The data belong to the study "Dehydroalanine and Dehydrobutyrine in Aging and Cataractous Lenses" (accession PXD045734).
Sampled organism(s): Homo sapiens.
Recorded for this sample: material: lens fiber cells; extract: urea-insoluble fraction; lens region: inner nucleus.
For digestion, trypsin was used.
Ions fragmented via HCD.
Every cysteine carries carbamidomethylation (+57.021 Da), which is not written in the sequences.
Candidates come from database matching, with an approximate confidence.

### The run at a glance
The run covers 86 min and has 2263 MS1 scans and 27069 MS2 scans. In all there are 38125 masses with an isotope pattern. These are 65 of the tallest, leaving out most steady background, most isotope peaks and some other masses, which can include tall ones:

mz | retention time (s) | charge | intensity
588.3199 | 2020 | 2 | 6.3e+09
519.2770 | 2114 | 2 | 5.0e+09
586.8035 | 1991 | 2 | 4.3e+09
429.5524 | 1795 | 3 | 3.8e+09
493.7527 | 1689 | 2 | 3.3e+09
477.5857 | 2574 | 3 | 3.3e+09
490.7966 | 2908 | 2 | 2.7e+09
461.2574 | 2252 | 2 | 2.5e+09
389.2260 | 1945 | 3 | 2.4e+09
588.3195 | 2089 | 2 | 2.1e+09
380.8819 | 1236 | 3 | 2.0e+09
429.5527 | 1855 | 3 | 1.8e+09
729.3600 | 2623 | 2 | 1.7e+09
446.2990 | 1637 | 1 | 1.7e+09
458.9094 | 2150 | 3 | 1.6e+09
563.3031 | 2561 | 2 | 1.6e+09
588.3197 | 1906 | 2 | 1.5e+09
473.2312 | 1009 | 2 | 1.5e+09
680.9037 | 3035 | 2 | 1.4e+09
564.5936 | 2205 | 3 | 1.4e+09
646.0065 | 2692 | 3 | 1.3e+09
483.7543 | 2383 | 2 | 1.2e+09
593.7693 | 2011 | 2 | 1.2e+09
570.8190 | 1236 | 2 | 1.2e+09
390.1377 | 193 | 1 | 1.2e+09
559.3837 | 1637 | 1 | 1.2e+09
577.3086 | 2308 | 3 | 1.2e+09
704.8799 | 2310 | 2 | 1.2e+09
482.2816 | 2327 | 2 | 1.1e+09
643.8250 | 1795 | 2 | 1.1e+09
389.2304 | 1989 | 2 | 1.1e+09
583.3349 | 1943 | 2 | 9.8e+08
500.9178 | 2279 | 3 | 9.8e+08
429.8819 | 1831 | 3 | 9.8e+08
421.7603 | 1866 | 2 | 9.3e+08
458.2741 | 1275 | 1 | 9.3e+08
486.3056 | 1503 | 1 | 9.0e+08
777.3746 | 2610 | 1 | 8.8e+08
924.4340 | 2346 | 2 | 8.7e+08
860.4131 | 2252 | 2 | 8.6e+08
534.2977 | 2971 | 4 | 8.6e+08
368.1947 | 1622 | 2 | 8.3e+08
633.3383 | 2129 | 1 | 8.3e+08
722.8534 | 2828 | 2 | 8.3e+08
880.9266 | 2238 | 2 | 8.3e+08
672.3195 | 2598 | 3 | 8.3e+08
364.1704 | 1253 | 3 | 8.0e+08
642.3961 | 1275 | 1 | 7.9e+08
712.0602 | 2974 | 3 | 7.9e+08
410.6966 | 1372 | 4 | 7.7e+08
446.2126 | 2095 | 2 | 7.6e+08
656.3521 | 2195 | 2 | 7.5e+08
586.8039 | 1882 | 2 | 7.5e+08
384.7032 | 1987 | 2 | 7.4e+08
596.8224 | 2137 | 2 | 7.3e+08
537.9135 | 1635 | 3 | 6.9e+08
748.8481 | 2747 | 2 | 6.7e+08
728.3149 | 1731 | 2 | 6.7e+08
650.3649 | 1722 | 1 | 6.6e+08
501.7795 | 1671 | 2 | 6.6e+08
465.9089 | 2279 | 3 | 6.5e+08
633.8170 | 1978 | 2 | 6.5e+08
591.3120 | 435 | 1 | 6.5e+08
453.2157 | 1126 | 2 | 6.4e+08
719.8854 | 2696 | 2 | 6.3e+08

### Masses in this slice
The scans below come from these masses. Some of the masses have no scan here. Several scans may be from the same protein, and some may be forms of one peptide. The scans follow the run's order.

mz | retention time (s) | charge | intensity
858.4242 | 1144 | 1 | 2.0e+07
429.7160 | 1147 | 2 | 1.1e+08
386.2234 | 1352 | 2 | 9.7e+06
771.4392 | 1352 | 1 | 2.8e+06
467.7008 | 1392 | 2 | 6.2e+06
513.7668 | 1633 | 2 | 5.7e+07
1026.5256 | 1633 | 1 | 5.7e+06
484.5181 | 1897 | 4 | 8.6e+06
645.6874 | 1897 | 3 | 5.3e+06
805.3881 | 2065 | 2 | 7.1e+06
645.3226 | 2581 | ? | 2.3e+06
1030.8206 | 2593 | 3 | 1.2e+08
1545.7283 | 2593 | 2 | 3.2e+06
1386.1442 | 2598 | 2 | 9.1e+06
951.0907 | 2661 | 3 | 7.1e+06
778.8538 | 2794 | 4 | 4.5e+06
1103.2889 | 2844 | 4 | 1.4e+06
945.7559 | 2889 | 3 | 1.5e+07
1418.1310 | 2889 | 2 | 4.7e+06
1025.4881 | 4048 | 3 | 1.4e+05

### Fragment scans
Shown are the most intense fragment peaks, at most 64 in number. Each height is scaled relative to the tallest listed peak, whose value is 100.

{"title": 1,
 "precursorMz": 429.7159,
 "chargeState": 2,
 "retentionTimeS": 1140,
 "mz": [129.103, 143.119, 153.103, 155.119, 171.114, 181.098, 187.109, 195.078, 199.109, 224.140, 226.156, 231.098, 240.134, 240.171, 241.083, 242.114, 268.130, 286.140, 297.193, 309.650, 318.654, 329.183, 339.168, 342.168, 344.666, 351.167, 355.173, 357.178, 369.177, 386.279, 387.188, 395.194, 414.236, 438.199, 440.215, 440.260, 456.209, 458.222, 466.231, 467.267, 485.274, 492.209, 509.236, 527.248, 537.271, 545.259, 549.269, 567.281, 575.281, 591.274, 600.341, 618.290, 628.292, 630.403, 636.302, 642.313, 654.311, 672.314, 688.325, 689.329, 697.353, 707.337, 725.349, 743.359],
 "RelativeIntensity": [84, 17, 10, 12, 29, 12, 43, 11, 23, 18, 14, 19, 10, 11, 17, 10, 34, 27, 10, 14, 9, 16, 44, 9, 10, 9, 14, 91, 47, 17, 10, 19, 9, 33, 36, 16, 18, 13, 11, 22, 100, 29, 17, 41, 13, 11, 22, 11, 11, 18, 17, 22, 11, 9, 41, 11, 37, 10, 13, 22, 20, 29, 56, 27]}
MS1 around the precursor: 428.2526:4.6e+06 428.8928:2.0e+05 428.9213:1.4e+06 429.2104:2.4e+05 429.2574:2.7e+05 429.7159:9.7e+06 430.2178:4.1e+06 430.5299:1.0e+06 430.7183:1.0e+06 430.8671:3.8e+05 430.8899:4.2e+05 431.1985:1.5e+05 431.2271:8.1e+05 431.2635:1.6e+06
What it could be: {"EEKPTSAP": 0.95}
Fragment ions: y2 187.109; a2 231.098; b2-H2O 241.083; int. PTS-H2O 268.130; int. PTS 286.140; y4-H2O 357.178; b3-H2O 369.177; b3 387.188; int. KPTS 414.236; b4-H2O 466.231; b5-H2O 567.281; y6 600.341; b6-H2O 654.311; b6 672.314; b7-H2O 725.349; b7 743.359

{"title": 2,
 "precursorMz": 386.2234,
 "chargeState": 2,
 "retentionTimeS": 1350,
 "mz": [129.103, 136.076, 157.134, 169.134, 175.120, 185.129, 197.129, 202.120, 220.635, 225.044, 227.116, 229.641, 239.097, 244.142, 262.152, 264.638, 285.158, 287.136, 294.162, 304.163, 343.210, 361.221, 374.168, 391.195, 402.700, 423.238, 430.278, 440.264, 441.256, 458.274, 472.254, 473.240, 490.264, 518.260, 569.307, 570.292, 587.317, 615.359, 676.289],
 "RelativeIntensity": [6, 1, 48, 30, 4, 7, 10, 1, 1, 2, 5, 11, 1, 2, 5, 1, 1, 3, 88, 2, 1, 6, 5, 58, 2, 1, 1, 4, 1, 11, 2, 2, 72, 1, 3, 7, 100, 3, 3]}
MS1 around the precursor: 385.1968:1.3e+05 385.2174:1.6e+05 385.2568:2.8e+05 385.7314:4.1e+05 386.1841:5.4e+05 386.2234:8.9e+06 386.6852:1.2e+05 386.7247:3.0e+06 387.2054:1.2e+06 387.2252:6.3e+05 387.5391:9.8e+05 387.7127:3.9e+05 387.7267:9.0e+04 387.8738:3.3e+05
What it could be: {"AIPVSRE": 0.98}
Fragment ions: a2 157.134; int. PV-CO 169.134; b2 185.129; int. PV 197.129; int. SR 244.142; y5-H2O^2+ 285.158; y2-NH3 287.136; y5^2+ 294.162; y2 304.163; int. VSR 343.210; y3-NH3 374.168; y3 391.195; int. PVSR 440.264; y4-H2O 472.254; y4-NH3 473.240; y4 490.264; y5-H2O 569.307; y5-NH3 570.292; y5 587.317

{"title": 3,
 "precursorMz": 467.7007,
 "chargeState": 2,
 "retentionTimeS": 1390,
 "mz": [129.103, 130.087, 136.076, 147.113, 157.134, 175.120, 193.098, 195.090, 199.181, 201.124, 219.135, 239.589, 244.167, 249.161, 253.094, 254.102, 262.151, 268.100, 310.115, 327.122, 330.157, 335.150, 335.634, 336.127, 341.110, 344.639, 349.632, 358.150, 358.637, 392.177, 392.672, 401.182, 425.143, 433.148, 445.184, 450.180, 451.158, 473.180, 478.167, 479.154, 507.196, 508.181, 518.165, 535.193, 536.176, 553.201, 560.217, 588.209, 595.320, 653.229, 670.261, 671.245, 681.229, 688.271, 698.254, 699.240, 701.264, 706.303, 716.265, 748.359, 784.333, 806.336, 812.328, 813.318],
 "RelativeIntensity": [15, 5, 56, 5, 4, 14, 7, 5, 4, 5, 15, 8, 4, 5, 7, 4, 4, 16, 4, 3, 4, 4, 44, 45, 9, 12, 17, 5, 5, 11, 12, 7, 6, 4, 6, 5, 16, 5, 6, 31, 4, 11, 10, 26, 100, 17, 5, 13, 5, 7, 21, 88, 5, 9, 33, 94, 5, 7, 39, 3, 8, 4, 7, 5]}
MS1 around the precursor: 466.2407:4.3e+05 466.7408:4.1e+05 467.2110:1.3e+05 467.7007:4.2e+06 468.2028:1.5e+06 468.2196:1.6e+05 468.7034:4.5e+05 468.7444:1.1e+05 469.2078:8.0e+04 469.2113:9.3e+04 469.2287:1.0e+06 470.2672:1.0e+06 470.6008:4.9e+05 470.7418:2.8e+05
What it could be: {"QDDHGYIS": 0.30, "none of these": 0.70}
Fragment ions: Imm-Y 136.076; int. HG 195.090; y2-H2O 201.124; y2 219.135; b4-H2O^2+ 239.589; int. DH 253.094; b5-H2O^2+ 268.100; int. DHG 310.115; b3-H2O 341.110; b6-H2O^2+ 349.632; int. HGY 358.150; b6^2+ 358.637; int. DDHG 425.143; int. DHGY 473.180; b4-H2O 478.167; b4-NH3 479.154; b5-H2O 535.193; b5-NH3 536.176; b5 553.201; a6 688.271; b6-H2O 698.254; b6-NH3 699.240; b6 716.265; y7 806.336; b7-NH3 812.328

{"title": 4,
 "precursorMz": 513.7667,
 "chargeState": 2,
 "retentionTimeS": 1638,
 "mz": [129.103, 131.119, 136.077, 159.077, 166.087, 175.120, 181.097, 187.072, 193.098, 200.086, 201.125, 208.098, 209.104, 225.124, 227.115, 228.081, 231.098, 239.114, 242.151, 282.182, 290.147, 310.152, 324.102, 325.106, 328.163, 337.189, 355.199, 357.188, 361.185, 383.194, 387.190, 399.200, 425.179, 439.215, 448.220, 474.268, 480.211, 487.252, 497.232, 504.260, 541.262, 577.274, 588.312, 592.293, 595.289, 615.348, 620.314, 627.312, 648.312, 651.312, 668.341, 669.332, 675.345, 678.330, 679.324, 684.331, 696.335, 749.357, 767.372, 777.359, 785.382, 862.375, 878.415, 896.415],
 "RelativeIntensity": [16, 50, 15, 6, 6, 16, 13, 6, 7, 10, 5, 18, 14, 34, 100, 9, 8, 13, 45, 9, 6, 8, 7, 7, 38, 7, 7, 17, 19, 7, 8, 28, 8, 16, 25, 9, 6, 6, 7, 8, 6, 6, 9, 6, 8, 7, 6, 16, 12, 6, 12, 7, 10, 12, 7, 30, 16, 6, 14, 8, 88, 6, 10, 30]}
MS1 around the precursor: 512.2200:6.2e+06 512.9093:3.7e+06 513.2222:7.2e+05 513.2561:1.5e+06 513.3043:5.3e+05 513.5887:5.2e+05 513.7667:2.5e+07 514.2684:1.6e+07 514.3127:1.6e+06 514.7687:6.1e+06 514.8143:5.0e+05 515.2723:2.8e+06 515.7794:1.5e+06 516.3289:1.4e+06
What it could be: {"IQTGLDATHA": 0.99}
Fragment ions: int. TG 159.077; int. DA 187.072; y2-H2O 209.104; b2-NH3 225.124; y2 227.115; int. TH 239.114; b2 242.151; y3-H2O 310.152; y3 328.163; b4-NH3 383.194; int. TGLD 387.190; y4 399.200; int. DATH 425.179; y9-H2O^2+ 448.220; y6 627.312; y7 684.331; y8-H2O 767.372; y8 785.382; y9-NH3 896.415

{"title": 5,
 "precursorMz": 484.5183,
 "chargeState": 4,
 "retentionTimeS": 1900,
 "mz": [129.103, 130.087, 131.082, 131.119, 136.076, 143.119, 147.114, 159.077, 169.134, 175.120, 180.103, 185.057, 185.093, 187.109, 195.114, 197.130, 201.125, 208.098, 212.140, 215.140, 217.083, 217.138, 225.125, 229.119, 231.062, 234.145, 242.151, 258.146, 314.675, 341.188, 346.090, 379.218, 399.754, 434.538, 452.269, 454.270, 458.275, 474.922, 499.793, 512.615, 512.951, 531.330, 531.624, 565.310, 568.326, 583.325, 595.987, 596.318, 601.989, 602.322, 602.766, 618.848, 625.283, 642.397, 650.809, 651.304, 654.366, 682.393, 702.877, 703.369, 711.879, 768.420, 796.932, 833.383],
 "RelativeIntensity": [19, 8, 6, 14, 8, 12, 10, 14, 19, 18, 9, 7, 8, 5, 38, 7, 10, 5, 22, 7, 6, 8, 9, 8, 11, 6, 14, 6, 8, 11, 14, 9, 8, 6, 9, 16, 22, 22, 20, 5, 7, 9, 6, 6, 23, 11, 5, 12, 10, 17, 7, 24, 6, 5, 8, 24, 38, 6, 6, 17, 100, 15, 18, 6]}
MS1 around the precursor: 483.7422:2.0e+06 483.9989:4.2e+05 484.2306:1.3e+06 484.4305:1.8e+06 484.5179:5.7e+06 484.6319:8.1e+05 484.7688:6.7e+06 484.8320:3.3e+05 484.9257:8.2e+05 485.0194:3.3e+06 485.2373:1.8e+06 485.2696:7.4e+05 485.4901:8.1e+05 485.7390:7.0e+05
What it could be: {"IQTGLDATHAERAIPVSR": 0.99}
Fragment ions: int. TG-CO 131.082; int. TG 159.077; int. PV-CO 169.134; y1 175.120; int. VS 187.109; int. PV 197.130; int. LD-CO 201.125; b2-NH3 225.125; int. LD 229.119; b2 242.151; y10^3+ 379.218; y7^2+ 399.754; y4 458.275; y13^3+ 474.922; y9^2+ 499.793; y14^3+ 512.615; y14^3+ M+1 512.951; y15^3+ 531.624; y16^3+ 565.310; y10^2+ 568.326; y11^2+ 618.848; y6 642.397; y12^2+ 654.366; y13-H2O^2+ 702.877; y13-NH3^2+ 703.369; y13^2+ 711.879; y14^2+ 768.420; y15^2+ 796.932

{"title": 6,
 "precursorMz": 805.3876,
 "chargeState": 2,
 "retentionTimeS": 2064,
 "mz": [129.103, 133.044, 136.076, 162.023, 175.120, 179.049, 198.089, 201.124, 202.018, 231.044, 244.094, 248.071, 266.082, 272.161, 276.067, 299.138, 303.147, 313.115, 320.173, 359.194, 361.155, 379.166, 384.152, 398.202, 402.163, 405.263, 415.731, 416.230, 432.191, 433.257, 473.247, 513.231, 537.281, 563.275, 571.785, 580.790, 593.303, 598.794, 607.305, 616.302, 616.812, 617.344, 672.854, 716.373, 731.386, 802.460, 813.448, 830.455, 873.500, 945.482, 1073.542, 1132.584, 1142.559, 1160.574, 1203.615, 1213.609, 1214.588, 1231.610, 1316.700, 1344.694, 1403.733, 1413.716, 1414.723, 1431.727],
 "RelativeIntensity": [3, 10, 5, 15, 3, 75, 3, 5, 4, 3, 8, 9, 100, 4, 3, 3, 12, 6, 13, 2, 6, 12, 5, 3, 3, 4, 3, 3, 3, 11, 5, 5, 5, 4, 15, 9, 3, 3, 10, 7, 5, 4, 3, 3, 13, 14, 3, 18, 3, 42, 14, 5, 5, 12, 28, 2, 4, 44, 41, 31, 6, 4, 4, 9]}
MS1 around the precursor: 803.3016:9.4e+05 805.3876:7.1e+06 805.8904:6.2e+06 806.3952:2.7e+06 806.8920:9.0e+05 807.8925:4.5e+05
What it could be: {"YRLPSNVDQSALSC": 0.99}
Fragment ions: Imm-C(cam) 133.044; Imm-Y 136.076; y1 179.049; int. LS 201.124; int. DQ 244.094; y2-H2O 248.071; y2 266.082; int. SAL 272.161; int. PSN 299.138; b2-NH3 303.147; b2 320.173; int. SALS 359.194; y3-H2O 361.155; y3 379.166; int. PSNV 398.202; int. DQSA 402.163; a3 405.263; b7^2+ 415.731; b3-NH3 416.230; y4-H2O 432.191; b3 433.257; b8^2+ 473.247; int. PSNVD 513.231; b10-H2O^2+ 571.785; b10^2+ 580.790; b11-H2O^2+ 607.305; b5 617.344; b12^2+ 672.854; b13^2+ 716.373; b6 731.386; a7 802.460; b7 830.455; b8 945.482; b9 1073.542; a10 1132.584; b10-H2O 1142.559; b10 1160.574; a11 1203.615; b11-H2O 1213.609; b11-NH3 1214.588; b11 1231.610; a12 1316.700; b12 1344.694; a13 1403.733; b13-H2O 1413.716; b13-H2O M+1 1414.723; b13 1431.727

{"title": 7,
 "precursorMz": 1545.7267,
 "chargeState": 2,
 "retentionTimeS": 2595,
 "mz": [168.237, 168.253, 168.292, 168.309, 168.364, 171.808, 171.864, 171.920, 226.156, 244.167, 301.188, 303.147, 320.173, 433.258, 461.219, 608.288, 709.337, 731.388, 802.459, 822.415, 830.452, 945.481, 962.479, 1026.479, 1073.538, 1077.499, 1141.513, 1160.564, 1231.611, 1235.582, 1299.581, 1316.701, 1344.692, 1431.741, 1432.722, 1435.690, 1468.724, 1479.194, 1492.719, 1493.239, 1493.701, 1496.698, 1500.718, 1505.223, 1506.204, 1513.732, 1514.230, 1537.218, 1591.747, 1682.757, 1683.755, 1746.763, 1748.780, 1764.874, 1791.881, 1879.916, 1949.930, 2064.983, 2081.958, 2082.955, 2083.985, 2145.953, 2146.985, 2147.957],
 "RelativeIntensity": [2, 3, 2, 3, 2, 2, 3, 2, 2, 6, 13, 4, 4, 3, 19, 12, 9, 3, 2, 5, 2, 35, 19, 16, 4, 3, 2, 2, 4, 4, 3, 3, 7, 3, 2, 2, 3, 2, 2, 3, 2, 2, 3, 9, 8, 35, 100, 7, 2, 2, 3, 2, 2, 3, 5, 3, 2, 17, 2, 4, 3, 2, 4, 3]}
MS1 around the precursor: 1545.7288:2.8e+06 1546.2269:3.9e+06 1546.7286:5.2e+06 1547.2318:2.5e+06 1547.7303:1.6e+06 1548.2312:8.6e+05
Relative to scan 6, the neutral mass is about 1480.68 Da heavier. The peaks in common include scan 6's b6, b7, b8, b9, b10, b11, b12 and b13. Moved by the same mass: that scan's y2 to 1746.763 (y16 here).
What it could be: {"YRLPSNVDQSALSCSLSADGM[+15.9949]LTFCGPK": 0.99}
Fragment ions: y2-H2O 226.156; y2 244.167; y3 301.188; b2-NH3 303.147; b2 320.173; b3 433.258; y4 461.219; y5 608.288; y6 709.337; b6 731.388; a7 802.459; y7 822.415; b7 830.452; b8 945.481; y9-CH4SO 962.479; y9 1026.479; b9 1073.538; y10 1141.513; b10 1160.564; b11 1231.611; y12-CH4SO 1235.582; y12 1299.581; a12 1316.701; b12 1344.692; b13 1431.741; y14-CH4SO 1435.690; parent-CH4SO^2+ 1513.732; parent-CH4SO^2+ M+1 1514.230; parent-NH3^2+ 1537.218; b14 1591.747; y16-CH4SO 1682.757; y16-CH4SO M+1 1683.755; y16 1746.763; b16 1791.881; b18 1949.930; b19 2064.983; y20-CH4SO 2081.958; y20-CH4SO M+1 2082.955; y20 2145.953

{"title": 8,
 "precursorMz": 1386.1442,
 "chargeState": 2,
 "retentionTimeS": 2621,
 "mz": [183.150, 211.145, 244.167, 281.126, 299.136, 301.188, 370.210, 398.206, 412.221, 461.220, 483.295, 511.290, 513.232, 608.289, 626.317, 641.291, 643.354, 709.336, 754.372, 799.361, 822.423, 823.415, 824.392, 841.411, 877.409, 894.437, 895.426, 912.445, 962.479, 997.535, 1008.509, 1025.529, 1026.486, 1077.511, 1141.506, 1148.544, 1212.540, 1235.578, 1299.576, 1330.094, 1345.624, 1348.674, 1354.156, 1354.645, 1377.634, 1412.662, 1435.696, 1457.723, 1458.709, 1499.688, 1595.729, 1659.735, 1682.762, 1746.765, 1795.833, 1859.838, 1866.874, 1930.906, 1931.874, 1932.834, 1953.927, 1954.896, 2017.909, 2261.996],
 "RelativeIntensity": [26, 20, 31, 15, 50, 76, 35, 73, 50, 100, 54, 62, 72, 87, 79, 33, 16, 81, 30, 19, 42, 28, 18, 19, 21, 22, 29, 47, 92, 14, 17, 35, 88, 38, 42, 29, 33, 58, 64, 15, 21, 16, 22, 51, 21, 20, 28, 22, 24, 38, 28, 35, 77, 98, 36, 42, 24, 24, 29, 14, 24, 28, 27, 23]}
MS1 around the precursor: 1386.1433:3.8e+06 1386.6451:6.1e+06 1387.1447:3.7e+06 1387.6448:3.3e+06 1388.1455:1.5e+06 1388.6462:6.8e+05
Relative to scan 7, the neutral mass is about 319.16 Da lighter. Shared peaks include that scan's y4, y5, y6, y7, y9, y10, y12 and y16. Moved by the same mass: scan 7's b6 to 412.221 (b4 here), b7 to 511.290 (b5 here), b8 to 626.317 (b6 here), b9 to 754.372 (b7 here), b10 to 841.411 (b8 here).
What it could be: {"LPSNVDQSALSCSLSADGM[+15.9949]LTFCGPK": 0.99}
Fragment ions: a2 183.150; b2 211.145; y2 244.167; int. PSN-H2O 281.126; int. PSN 299.136; y3 301.188; int. PSNV 398.206; b4 412.221; y4 461.220; a5 483.295; b5 511.290; int. PSNVD 513.232; y5 608.289; b6 626.317; int. PSNVDQ 641.291; y6 709.336; b7 754.372; y7 822.423; b8 841.411; b9-H2O 894.437; b9-NH3 895.426; b9 912.445; y9-CH4SO 962.479; a10 997.535; b10-NH3 1008.509; b10 1025.529; y9 1026.486; y10-CH4SO 1077.511; y10 1141.506; y11-CH4SO 1148.544; y11 1212.540; y12-CH4SO 1235.578; y12 1299.576; parent-NH3^2+ 1377.634; y13 1412.662; y14-CH4SO 1435.696; y14 1499.688; y15-CH4SO 1595.729; y15 1659.735; y16-CH4SO 1682.762; y16 1746.765; y17-CH4SO 1795.833; y17 1859.838; y18-CH4SO 1866.874; b19-NH3 1932.834; y19 2017.909

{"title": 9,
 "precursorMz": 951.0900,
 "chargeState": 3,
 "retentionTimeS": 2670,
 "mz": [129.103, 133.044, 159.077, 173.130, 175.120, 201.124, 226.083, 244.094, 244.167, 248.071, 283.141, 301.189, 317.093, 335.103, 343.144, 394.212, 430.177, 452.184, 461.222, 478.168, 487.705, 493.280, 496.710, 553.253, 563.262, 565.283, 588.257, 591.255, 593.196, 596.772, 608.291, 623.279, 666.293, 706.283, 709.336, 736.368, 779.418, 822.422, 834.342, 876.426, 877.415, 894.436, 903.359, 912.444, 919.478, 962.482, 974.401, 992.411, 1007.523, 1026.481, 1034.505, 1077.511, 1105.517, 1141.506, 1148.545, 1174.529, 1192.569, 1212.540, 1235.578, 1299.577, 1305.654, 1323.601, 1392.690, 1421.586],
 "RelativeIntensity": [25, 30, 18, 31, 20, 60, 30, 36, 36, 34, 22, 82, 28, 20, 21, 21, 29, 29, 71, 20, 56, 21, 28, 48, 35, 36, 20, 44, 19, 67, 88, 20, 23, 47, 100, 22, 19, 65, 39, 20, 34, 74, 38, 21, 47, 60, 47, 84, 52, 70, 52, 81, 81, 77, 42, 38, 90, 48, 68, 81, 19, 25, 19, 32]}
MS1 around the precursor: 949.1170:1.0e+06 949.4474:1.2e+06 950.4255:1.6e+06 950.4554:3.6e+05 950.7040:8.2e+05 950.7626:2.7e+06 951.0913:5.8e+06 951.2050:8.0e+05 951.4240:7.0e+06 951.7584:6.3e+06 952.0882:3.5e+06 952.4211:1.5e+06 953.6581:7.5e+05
Compared with scan 8, the neutral mass is about 79.97 Da heavier. Recurring here: that scan's y4, y5, y6, y7, y9, y10, y11 and y12. Shifted by that mass: that scan's b5 to 591.255, b6 to 706.283, b7 to 834.342, b9 to 992.411.
What it could be: {"LPS[+79.9663]NVDQSALSCSLSADGM[+15.9949]LTFCGPK": 0.85, "none of these": 0.15}
Fragment ions: y1-H2O 129.103; Imm-C(cam) 133.044; int. SA 159.077; int. LS-CO 173.130; int. LS 201.124; int. DQ 244.094; y2 244.167; int. SC 248.071; y3 301.189; int. SCS-H2O 317.093; int. SCS 335.103; b4-H3PO4 394.212; y4 461.222; b5-H3PO4 493.280; a5 563.262; b5 591.255; int. PS[+79.9663]NVD 593.196; y5 608.291; b6 706.283; y6 709.336; b7-H3PO4 736.368; y7 822.422; b7 834.342; b9-H3PO4 894.436; b8-H2O 903.359; y9-CH4SO 962.482; b9-H2O 974.401; b9 992.411; b10-H3PO4 1007.523; y9 1026.481; y10-CH4SO 1077.511; y10 1141.506; y11-CH4SO 1148.545; b11-H2O 1174.529; y11 1212.540; y12-CH4SO 1235.578; y12 1299.577; b13-H2O 1421.586

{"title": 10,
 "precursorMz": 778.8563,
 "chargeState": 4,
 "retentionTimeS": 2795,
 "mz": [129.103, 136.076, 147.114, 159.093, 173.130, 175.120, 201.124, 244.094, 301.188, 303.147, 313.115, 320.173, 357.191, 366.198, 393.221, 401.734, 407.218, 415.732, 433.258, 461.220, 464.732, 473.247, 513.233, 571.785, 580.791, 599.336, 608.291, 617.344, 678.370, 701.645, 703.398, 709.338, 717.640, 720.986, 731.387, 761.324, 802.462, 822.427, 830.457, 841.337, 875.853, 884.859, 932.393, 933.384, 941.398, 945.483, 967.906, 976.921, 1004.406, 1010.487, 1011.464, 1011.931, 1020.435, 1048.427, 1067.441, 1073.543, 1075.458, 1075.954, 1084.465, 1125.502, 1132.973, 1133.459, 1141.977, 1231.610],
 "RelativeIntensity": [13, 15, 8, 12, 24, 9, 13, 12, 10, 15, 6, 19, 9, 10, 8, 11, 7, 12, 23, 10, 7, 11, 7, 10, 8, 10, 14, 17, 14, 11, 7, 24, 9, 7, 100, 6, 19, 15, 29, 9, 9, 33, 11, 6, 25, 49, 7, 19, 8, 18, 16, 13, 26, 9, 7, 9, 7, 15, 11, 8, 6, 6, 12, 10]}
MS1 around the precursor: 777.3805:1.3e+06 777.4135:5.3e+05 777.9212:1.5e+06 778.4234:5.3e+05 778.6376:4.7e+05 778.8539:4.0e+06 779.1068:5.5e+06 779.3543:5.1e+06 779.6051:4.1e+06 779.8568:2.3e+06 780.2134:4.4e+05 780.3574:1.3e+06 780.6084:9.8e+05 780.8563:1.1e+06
Relative to scan 7, this peptide measures about 21.96 Da heavier. Shared peaks include that scan's b8, b9, b11, y3, y4, y5, y6 and y7.
What it could be: {"YRLPSNVDQSALSCSLSADGMLTFCGPK, carrying a calcium ion in place of two protons (+37.947 Da) at an undetermined site": 0.90}
Fragment ions: y1-H2O 129.103; Imm-Y 136.076; y1 147.114; int. LS-CO 173.130; int. LS 201.124; int. DQ 244.094; y3 301.188; b2-NH3 303.147; b2 320.173; b6-H2O^2+ 357.191; b6^2+ 366.198; b7-NH3^2+ 407.218; b7^2+ 415.732; b3 433.258; y4 461.220; b8-NH3^2+ 464.732; b8^2+ 473.247; int. PSNVD 513.233; b10-H2O^2+ 571.785; b10^2+ 580.791; b5-H2O 599.336; y5 608.291; b5 617.344; y6 709.338; b6 731.387; y14^2+ 761.324; a7 802.462; y7 822.427; b7 830.457; y15^2+ 841.337; y16-H2O^2+ 875.853; y16^2+ 884.859; y17-H2O^2+ 932.393; y17^2+ 941.398; b8 945.483; y18-H2O^2+ 967.906; y18^2+ 976.921; y9 1010.487; y19-NH3^2+ 1011.931; y19^2+ 1020.435; b9 1073.543; y20-H2O^2+ 1075.458; y20-NH3^2+ 1075.954; y20^2+ 1084.465; y21-H2O^2+ 1132.973; y21-NH3^2+ 1133.459; y21^2+ 1141.977; b11 1231.610

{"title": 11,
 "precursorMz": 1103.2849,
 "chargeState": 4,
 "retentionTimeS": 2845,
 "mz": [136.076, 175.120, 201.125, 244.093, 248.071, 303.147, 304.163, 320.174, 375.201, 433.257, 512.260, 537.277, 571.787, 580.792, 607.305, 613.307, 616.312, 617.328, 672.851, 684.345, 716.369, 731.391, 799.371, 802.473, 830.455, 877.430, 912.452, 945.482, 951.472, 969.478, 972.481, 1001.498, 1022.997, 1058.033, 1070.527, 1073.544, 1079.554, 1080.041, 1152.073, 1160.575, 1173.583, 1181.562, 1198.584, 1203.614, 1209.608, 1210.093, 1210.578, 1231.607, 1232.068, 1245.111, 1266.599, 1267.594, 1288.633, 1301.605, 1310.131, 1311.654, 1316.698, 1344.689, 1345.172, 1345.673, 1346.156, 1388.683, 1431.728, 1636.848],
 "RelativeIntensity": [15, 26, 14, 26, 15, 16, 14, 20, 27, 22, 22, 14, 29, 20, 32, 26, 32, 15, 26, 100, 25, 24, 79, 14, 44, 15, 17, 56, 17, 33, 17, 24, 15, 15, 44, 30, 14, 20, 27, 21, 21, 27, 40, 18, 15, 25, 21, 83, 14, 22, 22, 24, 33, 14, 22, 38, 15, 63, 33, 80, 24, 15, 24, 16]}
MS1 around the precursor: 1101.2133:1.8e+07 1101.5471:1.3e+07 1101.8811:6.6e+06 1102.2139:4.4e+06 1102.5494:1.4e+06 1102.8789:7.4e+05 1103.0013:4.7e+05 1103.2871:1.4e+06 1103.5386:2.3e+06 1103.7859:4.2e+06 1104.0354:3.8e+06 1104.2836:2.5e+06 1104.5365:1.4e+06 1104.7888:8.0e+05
Relative to scan 6, this peptide measures about 2800.35 Da heavier. Recurring here: that scan's b9, b10, b10^2+, b11, b12, b12^2+, b13 and b13^2+.
What it could be: {"YRLPSNVDQSALSCSLSADGMLTFCGPK[+43.0058]IQTGLDATHAER": 0.90}
Fragment ions: Imm-Y 136.076; y1 175.120; int. LS 201.125; int. DQ 244.093; int. SC 248.071; b2-NH3 303.147; y2 304.163; b2 320.174; y3 375.201; b3 433.257; y4 512.260; b9^2+ 537.277; b10-H2O^2+ 571.787; b10^2+ 580.792; b11-H2O^2+ 607.305; y5 613.307; b11^2+ 616.312; b12^2+ 672.851; y6 684.345; b13^2+ 716.369; b6 731.391; y7 799.371; b7 830.455; y8 912.452; b8 945.482; y9-H2O 951.472; y9 969.478; y17^2+ 972.481; y18^2+ 1022.997; y10 1070.527; b9 1073.544; y19^2+ 1079.554; b10 1160.575; y21^2+ 1173.583; y11-NH3 1181.562; y11 1198.584; a11 1203.614; b11 1231.607; y23^2+ 1266.599; y24-NH3^2+ 1301.605; y24^2+ 1310.131; a12 1316.698; b12 1344.689; b13 1431.728; y15 1636.848

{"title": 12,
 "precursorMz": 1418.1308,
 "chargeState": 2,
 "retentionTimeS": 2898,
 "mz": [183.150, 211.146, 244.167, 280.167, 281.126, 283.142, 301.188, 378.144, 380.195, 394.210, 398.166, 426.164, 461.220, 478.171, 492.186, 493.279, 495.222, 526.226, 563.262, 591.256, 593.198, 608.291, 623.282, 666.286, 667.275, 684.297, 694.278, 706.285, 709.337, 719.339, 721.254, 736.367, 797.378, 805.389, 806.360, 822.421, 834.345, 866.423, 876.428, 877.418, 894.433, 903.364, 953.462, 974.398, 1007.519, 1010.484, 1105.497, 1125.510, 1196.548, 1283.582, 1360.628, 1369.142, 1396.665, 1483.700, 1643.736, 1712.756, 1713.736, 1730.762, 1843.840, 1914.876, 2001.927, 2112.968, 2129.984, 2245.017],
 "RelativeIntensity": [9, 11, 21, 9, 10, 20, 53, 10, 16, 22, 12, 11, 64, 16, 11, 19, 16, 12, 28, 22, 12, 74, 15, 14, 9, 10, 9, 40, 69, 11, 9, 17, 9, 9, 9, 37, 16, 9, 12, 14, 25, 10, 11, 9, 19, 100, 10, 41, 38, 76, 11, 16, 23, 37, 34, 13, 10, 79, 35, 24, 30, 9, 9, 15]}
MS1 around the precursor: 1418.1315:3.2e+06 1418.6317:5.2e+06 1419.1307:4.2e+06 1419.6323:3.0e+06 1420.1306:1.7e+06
Relative to scan 9, the neutral mass is about 16.00 Da lighter. Recurring here: scan 9's b6, b7, y2, y3, y4, y5, y6 and y7. Moved by the same mass: scan 9's y9 to 1010.484, y10 to 1125.510, y11 to 1196.548, y12 to 1283.582.
What it could be: {"LPS[+79.9663]NVDQSALSCSLSADGMLTFCGPK": 0.98}
Fragment ions: a2 183.150; b2 211.146; y2 244.167; b3-H3PO4 280.167; y3 301.188; b3 378.144; b4-H3PO4 394.210; y4 461.220; int. PS[+79.9663]NV 478.171; b4 492.186; b5-H3PO4 493.279; a5 563.262; b5 591.256; int. PS[+79.9663]NVD 593.198; y5 608.291; b6 706.285; y6 709.337; int. PS[+79.9663]NVDQ 721.254; b7-H3PO4 736.367; y7-NH3 805.389; y7 822.421; b7 834.345; b9-H3PO4 894.433; b8-H2O 903.364; y8 953.462; b9-H2O 974.398; b10-H3PO4 1007.519; y9 1010.484; b10 1105.497; y10 1125.510; y11 1196.548; y12 1283.582; parent-H3PO4^2+ 1369.142; y13 1396.665; y14 1483.700; y15 1643.736; y16-H2O 1712.756; y16-NH3 1713.736; y16 1730.762; y17 1843.840; y18 1914.876; y19 2001.927; y20 2129.984; y21 2245.017

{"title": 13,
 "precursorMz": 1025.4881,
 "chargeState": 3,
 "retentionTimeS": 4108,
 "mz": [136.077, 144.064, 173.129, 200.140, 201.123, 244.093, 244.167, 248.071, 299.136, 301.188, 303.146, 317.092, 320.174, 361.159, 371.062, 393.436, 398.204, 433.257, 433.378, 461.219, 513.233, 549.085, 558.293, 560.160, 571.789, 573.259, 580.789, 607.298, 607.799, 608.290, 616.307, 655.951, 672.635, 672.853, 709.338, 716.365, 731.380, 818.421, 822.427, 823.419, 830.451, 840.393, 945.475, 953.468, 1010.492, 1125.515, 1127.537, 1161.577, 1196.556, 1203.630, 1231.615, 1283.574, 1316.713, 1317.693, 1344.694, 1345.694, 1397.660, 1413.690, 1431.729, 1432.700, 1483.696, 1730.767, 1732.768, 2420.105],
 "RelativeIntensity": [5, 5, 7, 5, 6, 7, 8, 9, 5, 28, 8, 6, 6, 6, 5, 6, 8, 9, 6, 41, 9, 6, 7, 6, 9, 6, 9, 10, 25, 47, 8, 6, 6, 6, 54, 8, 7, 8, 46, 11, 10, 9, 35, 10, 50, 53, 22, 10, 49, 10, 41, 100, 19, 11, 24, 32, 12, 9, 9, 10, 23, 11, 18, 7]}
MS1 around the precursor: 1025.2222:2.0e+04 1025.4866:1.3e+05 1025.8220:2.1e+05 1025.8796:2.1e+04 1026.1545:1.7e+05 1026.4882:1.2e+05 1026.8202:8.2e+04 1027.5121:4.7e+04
Against scan 7, this peptide measures about 16.00 Da lighter. Recurring here: that scan's b12, b13, y2, y3, y4, y5, y6 and y7. Shifted by that mass: scan 7's y9 to 1010.492, y10 to 1125.515, y12 to 1283.574, y16 to 1730.767.
What it could be: {"YRLPSNVDQSALSCSLSADGMLTFCGPK": 0.99}
Fragment ions: Imm-Y 136.077; int. LS-CO 173.129; int. LS 201.123; int. DQ 244.093; y2 244.167; int. SC 248.071; int. PSN 299.136; y3 301.188; b2-NH3 303.146; b2 320.174; int. PSNV 398.204; b3 433.257; y4 461.219; int. PSNVD 513.233; b10-H2O^2+ 571.789; b10^2+ 580.789; b11-H2O^2+ 607.298; b11-NH3^2+ 607.799; y5 608.290; b11^2+ 616.307; b12^2+ 672.853; y6 709.338; b13^2+ 716.365; b6 731.380; y7 822.427; b7 830.451; b8 945.475; y8 953.468; y9 1010.492; y10 1125.515; y11 1196.556; b11 1231.615; y12 1283.574; b12 1344.694; b12 M+1 1345.694; b13 1431.729; y14 1483.696; y16 1730.767

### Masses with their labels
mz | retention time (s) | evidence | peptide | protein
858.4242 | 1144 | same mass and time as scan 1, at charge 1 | EEKPTSAP | CRYAA
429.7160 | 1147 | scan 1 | EEKPTSAP | CRYAA
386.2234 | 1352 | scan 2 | AIPVSRE | CRYAA
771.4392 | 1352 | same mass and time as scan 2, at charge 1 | AIPVSRE | CRYAA
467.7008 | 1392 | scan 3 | QDDHGYIS (only a guess) | CRYAA, if the peptide is right
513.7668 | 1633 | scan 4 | IQTGLDATHA | CRYAA
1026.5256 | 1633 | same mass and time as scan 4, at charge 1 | IQTGLDATHA | CRYAA
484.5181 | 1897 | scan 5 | IQTGLDATHAERAIPVSR | CRYAA
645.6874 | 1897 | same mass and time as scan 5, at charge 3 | IQTGLDATHAERAIPVSR | CRYAA
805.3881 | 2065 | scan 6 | YRLPSNVDQSALSC | CRYAA
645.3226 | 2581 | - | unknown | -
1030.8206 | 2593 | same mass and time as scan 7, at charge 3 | YRLPSNVDQSALSCSLSADGM[+15.9949]LTFCGPK | CRYAA
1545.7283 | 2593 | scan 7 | YRLPSNVDQSALSCSLSADGM[+15.9949]LTFCGPK | CRYAA
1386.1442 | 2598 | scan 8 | LPSNVDQSALSCSLSADGM[+15.9949]LTFCGPK | CRYAA
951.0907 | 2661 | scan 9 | LPS[+79.9663]NVDQSALSCSLSADGM[+15.9949]LTFCGPK | CRYAA
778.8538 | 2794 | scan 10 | YRLPSNVDQSALSCSLSADGMLTFCGPK, carrying a calcium ion in place of two protons (+37.947 Da) at an undetermined site | CRYAA
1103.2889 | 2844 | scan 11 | YRLPSNVDQSALSCSLSADGMLTFCGPK[+43.0058]IQTGLDATHAER | CRYAA
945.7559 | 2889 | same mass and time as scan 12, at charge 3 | LPS[+79.9663]NVDQSALSCSLSADGMLTFCGPK | CRYAA
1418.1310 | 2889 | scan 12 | LPS[+79.9663]NVDQSALSCSLSADGMLTFCGPK | CRYAA
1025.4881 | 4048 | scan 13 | YRLPSNVDQSALSCSLSADGMLTFCGPK | CRYAA

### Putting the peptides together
- Scans 1, 2, 4, 5, 6, 7, 8, 9, 10, 11, 12 and 13: 8 peptides of Alpha-crystallin A chain (CRYAA, P02489). These scans cover residues 118-171 of its 173 residues. Scan 3 may belong here too.